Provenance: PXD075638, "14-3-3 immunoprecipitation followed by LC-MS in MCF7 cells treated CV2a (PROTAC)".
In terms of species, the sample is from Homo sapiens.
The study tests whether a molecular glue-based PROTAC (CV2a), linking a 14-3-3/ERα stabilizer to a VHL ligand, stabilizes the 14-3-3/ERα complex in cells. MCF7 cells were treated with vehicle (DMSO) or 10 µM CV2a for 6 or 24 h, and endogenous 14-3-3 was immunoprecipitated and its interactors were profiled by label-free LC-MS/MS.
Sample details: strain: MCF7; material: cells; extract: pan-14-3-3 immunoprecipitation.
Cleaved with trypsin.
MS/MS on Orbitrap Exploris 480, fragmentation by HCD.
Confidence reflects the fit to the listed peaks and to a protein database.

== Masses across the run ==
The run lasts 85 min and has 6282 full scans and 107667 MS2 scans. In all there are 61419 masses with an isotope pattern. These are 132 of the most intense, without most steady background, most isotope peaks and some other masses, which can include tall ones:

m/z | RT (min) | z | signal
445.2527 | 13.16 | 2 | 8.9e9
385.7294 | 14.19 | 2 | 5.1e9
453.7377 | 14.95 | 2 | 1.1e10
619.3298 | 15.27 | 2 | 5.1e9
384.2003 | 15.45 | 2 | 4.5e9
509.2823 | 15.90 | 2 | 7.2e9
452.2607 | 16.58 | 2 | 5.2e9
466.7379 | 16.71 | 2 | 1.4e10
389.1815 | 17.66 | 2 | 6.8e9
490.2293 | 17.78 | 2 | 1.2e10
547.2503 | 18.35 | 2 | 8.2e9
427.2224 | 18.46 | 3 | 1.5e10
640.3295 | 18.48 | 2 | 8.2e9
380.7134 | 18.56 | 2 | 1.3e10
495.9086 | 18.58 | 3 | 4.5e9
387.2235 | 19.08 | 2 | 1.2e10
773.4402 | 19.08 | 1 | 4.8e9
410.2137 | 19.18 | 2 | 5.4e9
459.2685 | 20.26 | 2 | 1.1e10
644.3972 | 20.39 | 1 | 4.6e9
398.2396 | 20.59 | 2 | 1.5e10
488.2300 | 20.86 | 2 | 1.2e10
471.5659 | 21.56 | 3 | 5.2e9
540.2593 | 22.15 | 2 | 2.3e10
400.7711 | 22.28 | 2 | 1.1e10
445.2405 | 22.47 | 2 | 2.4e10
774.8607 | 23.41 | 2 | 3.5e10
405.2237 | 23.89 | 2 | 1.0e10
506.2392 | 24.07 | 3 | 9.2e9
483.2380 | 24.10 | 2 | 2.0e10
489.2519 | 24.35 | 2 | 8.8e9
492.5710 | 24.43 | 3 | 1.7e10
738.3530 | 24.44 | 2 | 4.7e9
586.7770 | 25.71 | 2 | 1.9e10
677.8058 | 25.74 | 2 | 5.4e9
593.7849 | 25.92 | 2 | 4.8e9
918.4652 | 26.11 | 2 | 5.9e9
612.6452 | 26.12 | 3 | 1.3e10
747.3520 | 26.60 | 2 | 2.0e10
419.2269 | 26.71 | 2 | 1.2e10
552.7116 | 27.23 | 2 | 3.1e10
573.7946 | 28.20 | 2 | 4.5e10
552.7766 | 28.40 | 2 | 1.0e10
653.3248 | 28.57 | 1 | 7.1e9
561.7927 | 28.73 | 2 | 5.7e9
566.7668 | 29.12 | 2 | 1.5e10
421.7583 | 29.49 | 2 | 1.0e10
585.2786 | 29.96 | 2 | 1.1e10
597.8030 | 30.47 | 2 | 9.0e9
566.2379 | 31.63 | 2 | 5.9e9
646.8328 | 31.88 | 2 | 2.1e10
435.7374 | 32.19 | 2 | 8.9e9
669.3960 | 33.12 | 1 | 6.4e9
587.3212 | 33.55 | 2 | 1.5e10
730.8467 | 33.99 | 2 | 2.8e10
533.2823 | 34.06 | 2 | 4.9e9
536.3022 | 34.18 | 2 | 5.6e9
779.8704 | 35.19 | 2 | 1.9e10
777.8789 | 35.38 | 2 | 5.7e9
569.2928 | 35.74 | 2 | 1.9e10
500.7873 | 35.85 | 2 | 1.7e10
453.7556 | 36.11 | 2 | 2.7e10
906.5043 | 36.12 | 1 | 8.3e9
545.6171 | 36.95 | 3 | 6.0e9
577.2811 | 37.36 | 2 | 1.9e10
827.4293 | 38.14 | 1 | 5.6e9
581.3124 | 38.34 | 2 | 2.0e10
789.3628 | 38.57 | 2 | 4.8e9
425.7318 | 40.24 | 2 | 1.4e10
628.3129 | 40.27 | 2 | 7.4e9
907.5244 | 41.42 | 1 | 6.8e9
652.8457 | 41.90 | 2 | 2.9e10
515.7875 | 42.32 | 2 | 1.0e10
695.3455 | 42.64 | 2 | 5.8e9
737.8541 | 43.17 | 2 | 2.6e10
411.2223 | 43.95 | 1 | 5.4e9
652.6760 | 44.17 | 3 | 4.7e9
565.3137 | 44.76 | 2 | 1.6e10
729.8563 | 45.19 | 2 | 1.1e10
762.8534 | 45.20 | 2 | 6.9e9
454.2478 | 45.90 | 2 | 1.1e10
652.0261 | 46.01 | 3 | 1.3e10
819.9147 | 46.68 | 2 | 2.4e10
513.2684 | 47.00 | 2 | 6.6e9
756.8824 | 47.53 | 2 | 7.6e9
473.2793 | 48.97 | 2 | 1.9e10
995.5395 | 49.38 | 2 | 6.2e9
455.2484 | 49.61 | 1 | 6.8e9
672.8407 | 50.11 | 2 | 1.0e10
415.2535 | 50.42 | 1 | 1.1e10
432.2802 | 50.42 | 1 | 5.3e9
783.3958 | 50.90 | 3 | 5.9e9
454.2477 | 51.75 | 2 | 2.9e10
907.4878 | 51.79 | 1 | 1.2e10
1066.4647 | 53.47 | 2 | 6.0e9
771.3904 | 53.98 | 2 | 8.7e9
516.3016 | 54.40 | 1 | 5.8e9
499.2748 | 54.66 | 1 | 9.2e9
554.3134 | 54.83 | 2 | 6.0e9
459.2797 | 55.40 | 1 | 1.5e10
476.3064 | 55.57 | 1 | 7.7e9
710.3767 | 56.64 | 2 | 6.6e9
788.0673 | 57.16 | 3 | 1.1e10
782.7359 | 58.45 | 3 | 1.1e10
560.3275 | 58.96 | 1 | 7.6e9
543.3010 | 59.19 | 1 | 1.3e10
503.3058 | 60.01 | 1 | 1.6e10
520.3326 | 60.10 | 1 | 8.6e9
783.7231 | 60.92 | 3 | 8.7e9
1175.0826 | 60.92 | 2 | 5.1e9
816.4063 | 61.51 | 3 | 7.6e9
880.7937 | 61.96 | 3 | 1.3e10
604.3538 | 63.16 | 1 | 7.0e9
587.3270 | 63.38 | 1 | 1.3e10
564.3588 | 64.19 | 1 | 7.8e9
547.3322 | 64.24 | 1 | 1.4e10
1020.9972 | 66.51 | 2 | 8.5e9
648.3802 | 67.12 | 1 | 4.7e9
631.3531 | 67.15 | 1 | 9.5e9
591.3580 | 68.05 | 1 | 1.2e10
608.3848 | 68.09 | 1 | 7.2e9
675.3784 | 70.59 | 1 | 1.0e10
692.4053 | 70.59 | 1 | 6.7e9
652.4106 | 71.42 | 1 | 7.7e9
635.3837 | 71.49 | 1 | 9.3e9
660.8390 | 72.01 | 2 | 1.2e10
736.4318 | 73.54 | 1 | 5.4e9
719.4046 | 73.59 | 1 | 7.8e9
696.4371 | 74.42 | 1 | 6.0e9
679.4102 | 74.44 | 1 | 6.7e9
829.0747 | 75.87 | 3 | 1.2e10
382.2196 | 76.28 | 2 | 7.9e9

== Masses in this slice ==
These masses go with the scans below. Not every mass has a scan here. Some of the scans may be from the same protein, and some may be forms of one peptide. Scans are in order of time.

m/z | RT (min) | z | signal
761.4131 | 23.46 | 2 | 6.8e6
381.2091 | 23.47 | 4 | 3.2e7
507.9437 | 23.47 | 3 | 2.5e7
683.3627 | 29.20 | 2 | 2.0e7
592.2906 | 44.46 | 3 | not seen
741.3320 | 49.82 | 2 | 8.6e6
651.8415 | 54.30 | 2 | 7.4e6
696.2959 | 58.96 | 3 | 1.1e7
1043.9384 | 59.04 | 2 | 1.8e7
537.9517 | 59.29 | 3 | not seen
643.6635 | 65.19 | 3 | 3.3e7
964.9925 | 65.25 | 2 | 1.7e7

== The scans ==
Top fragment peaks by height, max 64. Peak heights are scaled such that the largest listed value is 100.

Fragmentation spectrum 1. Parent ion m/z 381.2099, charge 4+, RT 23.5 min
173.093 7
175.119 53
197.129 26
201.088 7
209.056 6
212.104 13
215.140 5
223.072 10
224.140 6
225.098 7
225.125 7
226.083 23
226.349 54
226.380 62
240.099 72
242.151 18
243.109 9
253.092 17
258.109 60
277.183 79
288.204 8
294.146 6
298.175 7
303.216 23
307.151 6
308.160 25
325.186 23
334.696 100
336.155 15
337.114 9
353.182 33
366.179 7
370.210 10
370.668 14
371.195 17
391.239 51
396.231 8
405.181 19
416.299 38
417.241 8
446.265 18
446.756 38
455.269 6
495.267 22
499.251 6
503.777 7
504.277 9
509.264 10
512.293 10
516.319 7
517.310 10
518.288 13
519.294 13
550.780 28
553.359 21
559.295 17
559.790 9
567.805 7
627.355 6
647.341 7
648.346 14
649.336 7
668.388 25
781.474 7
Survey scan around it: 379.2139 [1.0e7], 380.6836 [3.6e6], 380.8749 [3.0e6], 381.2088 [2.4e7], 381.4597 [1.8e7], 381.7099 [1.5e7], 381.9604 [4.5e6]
Sequence: EQIQNQLDHLKR
Confidence: high
Source protein: Zinc finger protein RFP (TRIM27, P14373)
Labelled peaks:
334.696 y5 2+
277.183 y4 2+
240.099 b2-H2O
258.109 b2
175.119 y1
391.239 y6 2+
446.756 y7-NH3 2+
416.299 y3
353.182 b3-H2O
668.388 y5
303.216 y2
553.359 y4
242.151 internal QI
446.265 y7-H2O 2+
371.195 b3
253.092 internal DH
370.210 internal QIQ
512.293 y8 2+
243.109 internal QN
504.277 y8-NH3 2+ isotope
366.179 internal LDH
567.805 y9-NH3 2+
503.777 y8-NH3 2+
225.098 internal DH-CO
781.474 y6
499.251 b4
455.269 y7 2+

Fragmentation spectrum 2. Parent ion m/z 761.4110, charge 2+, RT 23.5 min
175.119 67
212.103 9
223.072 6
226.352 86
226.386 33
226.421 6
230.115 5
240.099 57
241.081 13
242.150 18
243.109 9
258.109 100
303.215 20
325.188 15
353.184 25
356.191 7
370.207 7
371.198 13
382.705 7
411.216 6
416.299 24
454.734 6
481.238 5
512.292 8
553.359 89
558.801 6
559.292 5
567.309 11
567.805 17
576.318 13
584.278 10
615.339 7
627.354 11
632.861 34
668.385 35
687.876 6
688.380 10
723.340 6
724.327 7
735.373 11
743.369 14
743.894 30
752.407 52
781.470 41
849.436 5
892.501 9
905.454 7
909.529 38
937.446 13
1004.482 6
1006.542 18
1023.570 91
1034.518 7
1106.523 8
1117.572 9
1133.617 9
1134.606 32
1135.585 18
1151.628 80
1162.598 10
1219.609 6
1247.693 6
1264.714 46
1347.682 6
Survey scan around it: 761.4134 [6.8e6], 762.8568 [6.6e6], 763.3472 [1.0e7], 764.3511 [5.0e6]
The same neutral mass as scan 1, at another charge and at about the same time. Shared peaks include that scan's b3, y1, y2, y3, y4, y5, y6 and y8 2+.
Sequence: EQIQNQLDHLKR
Confidence: high
Source protein: Zinc finger protein RFP (TRIM27, P14373)
Labelled peaks:
258.109 b2
1023.570 y8
553.359 y4
1151.628 y9
175.119 y1
240.099 b2-H2O
752.407 parent-H2O 2+
1264.714 y10
781.470 y6
909.529 y7
668.385 y5
632.861 y10 2+
1134.606 y9-NH3
353.184 b3-H2O
416.299 y3
303.215 y2
1006.542 y8-NH3
242.150 internal QI
567.805 y9-NH3 2+
241.081 b2-NH3
371.198 b3
576.318 y9 2+
567.309 y9-H2O 2+
688.380 y11-NH3 2+
243.109 internal QN
1133.617 y9-H2O
892.501 y7-NH3
512.292 y8 2+
1106.523 b9
356.191 internal IQN
724.327 b6-NH3
370.207 internal QIQ
1247.693 y10-NH3
723.340 b6-H2O
1219.609 b10
481.238 b4-H2O
230.115 a2

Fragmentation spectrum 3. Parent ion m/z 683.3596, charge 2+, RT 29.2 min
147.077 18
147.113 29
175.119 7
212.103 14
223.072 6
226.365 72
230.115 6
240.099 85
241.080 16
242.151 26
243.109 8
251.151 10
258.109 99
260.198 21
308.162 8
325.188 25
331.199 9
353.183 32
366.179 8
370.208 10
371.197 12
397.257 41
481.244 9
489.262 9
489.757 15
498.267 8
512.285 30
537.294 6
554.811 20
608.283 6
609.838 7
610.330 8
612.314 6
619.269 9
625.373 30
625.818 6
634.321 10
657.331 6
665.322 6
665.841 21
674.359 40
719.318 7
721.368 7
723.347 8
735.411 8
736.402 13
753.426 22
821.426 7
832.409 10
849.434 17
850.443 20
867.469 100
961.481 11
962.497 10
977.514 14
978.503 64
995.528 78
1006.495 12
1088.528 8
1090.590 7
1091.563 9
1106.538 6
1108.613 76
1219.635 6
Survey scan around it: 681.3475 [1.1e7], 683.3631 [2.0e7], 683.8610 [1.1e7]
Relative to scan 2, the neutral mass is about 156.10 Da lighter. Shared peaks include that scan's b2 and b3. Shifted by that mass: scan 2's y2 to 147.113 (y1 here), y3 to 260.198 (y2 here), y4 to 397.257 (y3 here), y5 to 512.285 (y4 here), y6 to 625.373 (y5 here).
Sequence: EQIQNQLDHLK
Confidence: high
Source protein: Zinc finger protein RFP (TRIM27, P14373)
Labelled peaks:
867.469 y7
258.109 b2
240.099 b2-H2O
995.528 y8
1108.613 y9
978.503 y8-NH3
397.257 y3
674.359 parent-H2O 2+
353.183 b3-H2O
512.285 y4
625.373 y5
147.113 y1
242.151 internal QI
753.426 y6
260.198 y2
850.443 y7-NH3
554.811 y9 2+
241.080 b2-NH3
489.757 y8-NH3 2+
977.514 y8-H2O
736.402 y6-NH3
371.197 b3
251.151 internal HL
370.208 internal QIQ
489.262 y8-H2O 2+
481.244 b4-H2O
498.267 y8 2+
243.109 internal QN
723.347 b6-H2O
610.330 y10-NH3 2+
366.179 internal LDH
735.411 y6-H2O
609.838 y10-H2O 2+
1219.635 y10-NH3
230.115 a2

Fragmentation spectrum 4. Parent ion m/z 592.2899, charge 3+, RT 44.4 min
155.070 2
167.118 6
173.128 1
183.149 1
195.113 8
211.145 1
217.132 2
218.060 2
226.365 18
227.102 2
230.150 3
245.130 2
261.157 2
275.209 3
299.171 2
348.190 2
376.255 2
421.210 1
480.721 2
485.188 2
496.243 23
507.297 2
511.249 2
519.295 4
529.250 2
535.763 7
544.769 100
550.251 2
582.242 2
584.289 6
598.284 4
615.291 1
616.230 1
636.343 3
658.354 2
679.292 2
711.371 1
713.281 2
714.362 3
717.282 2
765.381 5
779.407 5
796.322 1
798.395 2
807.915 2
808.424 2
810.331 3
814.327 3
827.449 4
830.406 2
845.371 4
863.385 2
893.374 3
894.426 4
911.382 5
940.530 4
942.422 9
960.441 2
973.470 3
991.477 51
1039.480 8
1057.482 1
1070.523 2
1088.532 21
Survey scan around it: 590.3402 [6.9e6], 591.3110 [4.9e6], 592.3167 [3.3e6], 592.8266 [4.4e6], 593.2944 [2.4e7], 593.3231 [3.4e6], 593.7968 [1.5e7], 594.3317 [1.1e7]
Sequence: C(+57.02)GPVRPYFSLSYSGGK
Confidence: fairly high
Source protein: Zinc finger protein RFP (TRIM27, P14373)
Labelled peaks:
779.407 y14 2+
598.284 y6
960.441 b8-NH3
348.190 y4
511.249 y5
808.424 y15 2+ isotope
798.395 y8
807.915 y15 2+
480.721 b8-NH3 2+
261.157 y3
830.406 b7
218.060 b2
711.371 y7

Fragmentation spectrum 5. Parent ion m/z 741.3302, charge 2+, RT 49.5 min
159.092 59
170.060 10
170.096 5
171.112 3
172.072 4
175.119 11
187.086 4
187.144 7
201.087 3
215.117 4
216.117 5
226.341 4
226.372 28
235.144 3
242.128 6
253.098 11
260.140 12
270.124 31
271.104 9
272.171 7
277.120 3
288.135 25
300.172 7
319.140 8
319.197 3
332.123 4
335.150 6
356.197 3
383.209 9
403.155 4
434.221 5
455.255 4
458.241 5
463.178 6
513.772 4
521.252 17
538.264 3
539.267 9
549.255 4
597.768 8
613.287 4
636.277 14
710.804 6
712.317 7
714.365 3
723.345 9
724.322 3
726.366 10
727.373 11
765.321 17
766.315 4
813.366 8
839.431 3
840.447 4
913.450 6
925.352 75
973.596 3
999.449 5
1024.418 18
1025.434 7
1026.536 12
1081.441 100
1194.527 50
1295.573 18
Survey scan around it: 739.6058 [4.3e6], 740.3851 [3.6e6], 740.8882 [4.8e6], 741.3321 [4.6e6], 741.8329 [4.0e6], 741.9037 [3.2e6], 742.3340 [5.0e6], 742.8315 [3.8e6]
Sequence: WTIGVC(+57.02)EDSVC(+57.02)R
Confidence: high
Source protein: Zinc finger protein RFP (TRIM27, P14373)
Labelled peaks:
1081.441 y9
925.352 y7
159.092 imm(W)
1194.527 y10
270.124 b2-H2O
288.135 b2
1295.573 y11
1024.418 y8
765.321 y6
521.252 y4
636.277 y5
260.140 a2
175.119 y1
383.209 b3-H2O
597.768 y10 2+
463.178 y7 2+
335.150 y2
434.221 y3
458.241 b4
171.112 internal IG

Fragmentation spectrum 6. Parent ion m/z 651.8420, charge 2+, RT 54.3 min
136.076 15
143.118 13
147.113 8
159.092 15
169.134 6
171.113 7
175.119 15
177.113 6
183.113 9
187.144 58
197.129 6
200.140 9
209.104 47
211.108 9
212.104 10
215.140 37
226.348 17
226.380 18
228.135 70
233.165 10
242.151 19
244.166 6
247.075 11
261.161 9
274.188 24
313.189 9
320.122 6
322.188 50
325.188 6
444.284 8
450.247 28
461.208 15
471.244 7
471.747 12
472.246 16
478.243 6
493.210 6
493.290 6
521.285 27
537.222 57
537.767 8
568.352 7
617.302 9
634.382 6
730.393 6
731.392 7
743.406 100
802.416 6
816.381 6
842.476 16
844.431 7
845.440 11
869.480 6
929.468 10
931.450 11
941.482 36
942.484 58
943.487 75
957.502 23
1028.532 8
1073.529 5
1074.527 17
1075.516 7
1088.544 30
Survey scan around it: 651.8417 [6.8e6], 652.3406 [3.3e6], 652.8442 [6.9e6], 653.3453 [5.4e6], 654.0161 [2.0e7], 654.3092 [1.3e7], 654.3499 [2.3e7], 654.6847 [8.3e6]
Sequence: TLMDVPTVGDVR
Confidence: high
Source protein: Serine/threonine-protein kinase Nek1 (NEK1, Q96PY6)
Labelled peaks:
743.406 y7
187.144 a2
215.140 b2
1088.544 y10
274.188 y2
957.502 y9
842.476 y8
175.119 y1
461.208 b4
197.129 b2-H2O

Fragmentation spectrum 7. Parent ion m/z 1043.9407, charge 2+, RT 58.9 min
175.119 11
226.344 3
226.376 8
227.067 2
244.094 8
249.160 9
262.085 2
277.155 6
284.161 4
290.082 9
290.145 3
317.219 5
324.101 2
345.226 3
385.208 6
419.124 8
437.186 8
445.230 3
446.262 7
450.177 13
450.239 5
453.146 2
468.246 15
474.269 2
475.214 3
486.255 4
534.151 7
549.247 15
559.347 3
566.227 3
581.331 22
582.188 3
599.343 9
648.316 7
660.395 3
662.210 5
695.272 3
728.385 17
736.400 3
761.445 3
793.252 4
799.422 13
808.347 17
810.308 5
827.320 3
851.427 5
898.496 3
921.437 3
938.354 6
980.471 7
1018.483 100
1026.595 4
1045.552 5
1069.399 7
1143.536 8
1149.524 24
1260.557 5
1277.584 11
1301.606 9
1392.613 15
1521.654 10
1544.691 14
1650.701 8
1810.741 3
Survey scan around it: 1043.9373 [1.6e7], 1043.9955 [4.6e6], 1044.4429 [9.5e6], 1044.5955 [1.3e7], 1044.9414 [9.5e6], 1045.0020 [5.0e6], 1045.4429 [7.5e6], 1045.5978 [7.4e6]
Sequence: LYC(+57.02)EEDQMPIC(+57.02)VVC(+57.02)DR
Confidence: high
Source protein: Zinc finger protein RFP (TRIM27, P14373)
Labelled peaks:
1018.483 y8
1149.524 y9
808.347 y6
549.247 y4
1392.613 y11
450.177 y3
175.119 y1
1277.584 y10
1521.654 y12
249.160 a2
290.082 internal C(+57.02)E
419.124 internal C(+57.02)EE
437.186 b3
244.094 internal DQ
1650.701 y13
1069.399 b8
648.316 y5
534.151 internal C(+57.02)EED
938.354 b7
277.155 b2
1260.557 y10-NH3
1810.741 y14
290.145 y2
566.227 b4
695.272 b5
921.437 y7
582.188 internal YC(+57.02)EE
262.085 internal C(+57.02)E-CO
324.101 internal YC(+57.02)
453.146 internal YC(+57.02)E

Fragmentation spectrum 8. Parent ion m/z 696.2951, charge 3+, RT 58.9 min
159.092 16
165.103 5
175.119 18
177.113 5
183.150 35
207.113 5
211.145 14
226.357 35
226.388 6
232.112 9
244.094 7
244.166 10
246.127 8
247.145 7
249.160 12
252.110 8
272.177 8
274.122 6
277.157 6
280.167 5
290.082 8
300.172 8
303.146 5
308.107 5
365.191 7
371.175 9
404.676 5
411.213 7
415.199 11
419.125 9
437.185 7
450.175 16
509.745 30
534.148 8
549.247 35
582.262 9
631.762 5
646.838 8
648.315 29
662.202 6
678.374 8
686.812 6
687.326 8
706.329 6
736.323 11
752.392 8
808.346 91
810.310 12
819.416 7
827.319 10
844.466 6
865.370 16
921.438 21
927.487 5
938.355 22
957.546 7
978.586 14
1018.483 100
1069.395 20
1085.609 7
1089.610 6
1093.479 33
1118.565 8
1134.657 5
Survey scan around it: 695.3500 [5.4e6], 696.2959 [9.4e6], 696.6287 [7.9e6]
The same neutral mass as scan 7, in a different charge state and at about the same time. Recurring here: that scan's b8, y1, y3, y4, y5, y6, y7 and y8.
Sequence: LYC(+57.02)EEDQMPIC(+57.02)VVC(+57.02)DR
Confidence: high
Source protein: Zinc finger protein RFP (TRIM27, P14373)
Labelled peaks:
1018.483 y8
808.346 y6
549.247 y4
183.150 internal PI-CO
509.745 y8 2+
648.315 y5
938.355 b7
921.438 y7
1069.395 b8
175.119 y1
450.175 y3
211.145 internal PI
249.160 a2
371.175 internal PIC(+57.02)
419.125 internal C(+57.02)EE
290.082 internal C(+57.02)E
246.127 internal IC(+57.02)-CO
534.148 internal C(+57.02)EED
437.185 b3
244.094 internal DQ
274.122 internal IC(+57.02)
277.157 b2
404.676 y6 2+

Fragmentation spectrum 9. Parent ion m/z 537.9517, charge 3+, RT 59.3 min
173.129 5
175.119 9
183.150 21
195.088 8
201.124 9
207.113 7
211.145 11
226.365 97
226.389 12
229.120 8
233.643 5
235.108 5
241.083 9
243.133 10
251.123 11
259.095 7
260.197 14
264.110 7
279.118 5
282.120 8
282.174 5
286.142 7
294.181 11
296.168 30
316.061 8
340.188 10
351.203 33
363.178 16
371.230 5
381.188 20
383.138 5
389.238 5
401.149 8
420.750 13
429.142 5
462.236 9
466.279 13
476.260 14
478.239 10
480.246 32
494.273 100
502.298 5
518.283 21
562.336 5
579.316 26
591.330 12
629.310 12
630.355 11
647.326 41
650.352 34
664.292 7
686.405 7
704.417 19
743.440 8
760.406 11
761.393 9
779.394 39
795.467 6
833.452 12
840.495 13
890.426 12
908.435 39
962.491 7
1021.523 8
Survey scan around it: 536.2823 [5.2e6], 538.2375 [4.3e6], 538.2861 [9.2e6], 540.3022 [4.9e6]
Sequence: GHSVLPLEEAVEGFK
Confidence: high
Source protein: Zinc finger protein RFP (TRIM27, P14373)
Labelled peaks:
494.273 b5
779.394 y7
908.435 y8
650.352 y6
351.203 y3
480.246 y4
296.168 b6 2+
579.316 y5
183.150 internal LP-CO
381.188 b4
704.417 b7
363.178 b4-H2O
476.260 b5-H2O
466.279 a5
890.426 y8-H2O
833.452 b8
591.330 b6
211.145 internal LP
294.181 y2
243.133 internal LE
340.188 internal PLE
201.124 internal VE-CO
462.236 y4-H2O
761.393 y7-H2O
241.083 internal EE-H2O
282.120 b3
1021.523 y9
229.120 internal VE
195.088 b2
259.095 internal EE
686.405 b7-H2O
264.110 b3-H2O
286.142 internal VEG
962.491 b9

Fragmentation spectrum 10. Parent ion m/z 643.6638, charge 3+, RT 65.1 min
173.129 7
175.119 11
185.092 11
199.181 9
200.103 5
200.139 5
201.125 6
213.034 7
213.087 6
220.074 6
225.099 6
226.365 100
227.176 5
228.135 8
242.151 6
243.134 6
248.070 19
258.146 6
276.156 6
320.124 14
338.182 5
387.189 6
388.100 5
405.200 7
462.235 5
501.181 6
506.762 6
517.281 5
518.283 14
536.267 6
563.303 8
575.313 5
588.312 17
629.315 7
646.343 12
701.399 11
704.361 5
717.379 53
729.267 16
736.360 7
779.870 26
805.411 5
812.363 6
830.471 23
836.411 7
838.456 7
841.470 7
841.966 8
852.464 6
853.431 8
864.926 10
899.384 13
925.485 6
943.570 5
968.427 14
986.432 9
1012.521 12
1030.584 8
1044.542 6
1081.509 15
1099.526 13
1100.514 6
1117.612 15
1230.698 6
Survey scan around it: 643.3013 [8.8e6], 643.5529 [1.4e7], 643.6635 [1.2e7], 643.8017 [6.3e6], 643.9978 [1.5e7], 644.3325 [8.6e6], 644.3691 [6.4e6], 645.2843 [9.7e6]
Sequence: SC(+57.02)NISHLSSLIAQLEEK
Confidence: high
Source protein: Zinc finger protein RFP (TRIM27, P14373)
Labelled peaks:
717.379 y6
830.471 y7
248.070 b2
1081.509 b10-H2O
1117.612 y10
968.427 b9-H2O
518.283 y4
1099.526 b10
646.343 y5
986.432 b9
1030.584 y9
841.966 y15 2+ isotope
405.200 y3
629.315 y5-NH3
841.470 y15 2+
276.156 y2
812.363 b7
1230.698 y11
387.189 y3-H2O
258.146 y2-H2O
220.074 a2
338.182 internal ISH

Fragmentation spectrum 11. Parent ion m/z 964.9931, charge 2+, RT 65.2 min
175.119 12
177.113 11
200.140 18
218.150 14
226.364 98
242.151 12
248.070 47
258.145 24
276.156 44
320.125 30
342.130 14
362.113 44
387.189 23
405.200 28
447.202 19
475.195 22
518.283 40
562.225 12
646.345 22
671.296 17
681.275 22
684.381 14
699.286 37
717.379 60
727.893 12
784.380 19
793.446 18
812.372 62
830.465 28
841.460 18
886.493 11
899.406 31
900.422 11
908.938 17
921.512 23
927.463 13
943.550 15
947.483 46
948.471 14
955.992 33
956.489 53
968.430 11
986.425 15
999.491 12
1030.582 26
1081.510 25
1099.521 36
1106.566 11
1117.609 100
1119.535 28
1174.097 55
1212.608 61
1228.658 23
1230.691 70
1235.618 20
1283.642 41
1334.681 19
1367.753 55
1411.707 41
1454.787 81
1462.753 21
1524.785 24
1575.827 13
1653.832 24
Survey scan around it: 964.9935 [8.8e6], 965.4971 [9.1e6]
Same neutral mass as scan 10, in a different charge state and at about the same time. Shared peaks include that scan's y4, y5, y6, y7, y9, y10, y11 and y15 2+.
Sequence: SC(+57.02)NISHLSSLIAQLEEK
Confidence: high
Source protein: Zinc finger protein RFP (TRIM27, P14373)
Labelled peaks:
1117.609 y10
1454.787 y13
1230.691 y11
812.372 b7
1212.608 b11
717.379 y6
1367.753 y12
956.489 parent-NH3 2+
248.070 b2
362.113 b3
276.156 y2
1283.642 b12
1411.707 b13
518.283 y4
699.286 b6
1099.521 b10
955.992 parent-H2O 2+
899.406 b8
830.465 y7
405.200 y3
1030.582 y9
1081.510 b10-H2O
258.145 y2-H2O
1524.785 b14
1653.832 b15
387.189 y3-H2O
475.195 b4
681.275 b6-H2O
646.345 y5
784.380 a7
447.202 a4
841.460 y15 2+
671.296 a6
986.425 b9
943.550 y8
684.381 y12 2+
727.893 y13 2+
242.151 internal QL
562.225 b5
968.430 b9-H2O

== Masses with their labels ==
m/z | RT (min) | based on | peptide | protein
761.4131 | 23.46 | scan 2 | EQIQNQLDHLKR | TRIM27
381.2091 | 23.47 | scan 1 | EQIQNQLDHLKR | TRIM27
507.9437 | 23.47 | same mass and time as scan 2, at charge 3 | EQIQNQLDHLKR | TRIM27
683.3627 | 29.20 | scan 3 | EQIQNQLDHLK | TRIM27
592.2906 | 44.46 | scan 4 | C(+57.02)GPVRPYFSLSYSGGK | TRIM27
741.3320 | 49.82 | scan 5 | WTIGVC(+57.02)EDSVC(+57.02)R | TRIM27
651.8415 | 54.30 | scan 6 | TLMDVPTVGDVR | NEK1
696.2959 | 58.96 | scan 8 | LYC(+57.02)EEDQMPIC(+57.02)VVC(+57.02)DR | TRIM27
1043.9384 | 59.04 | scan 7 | LYC(+57.02)EEDQMPIC(+57.02)VVC(+57.02)DR | TRIM27
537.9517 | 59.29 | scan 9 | GHSVLPLEEAVEGFK | TRIM27
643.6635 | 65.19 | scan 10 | SC(+57.02)NISHLSSLIAQLEEK | TRIM27
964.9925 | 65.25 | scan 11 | SC(+57.02)NISHLSSLIAQLEEK | TRIM27

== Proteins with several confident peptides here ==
- Scans 1, 2, 3, 4, 5, 7, 8, 9, 10 and 11: 7 peptides of Zinc finger protein RFP (TRIM27, P14373). These scans cover residues 105-120, 126-152, 223-239, 383-394 and 467-482 of its 513 residues.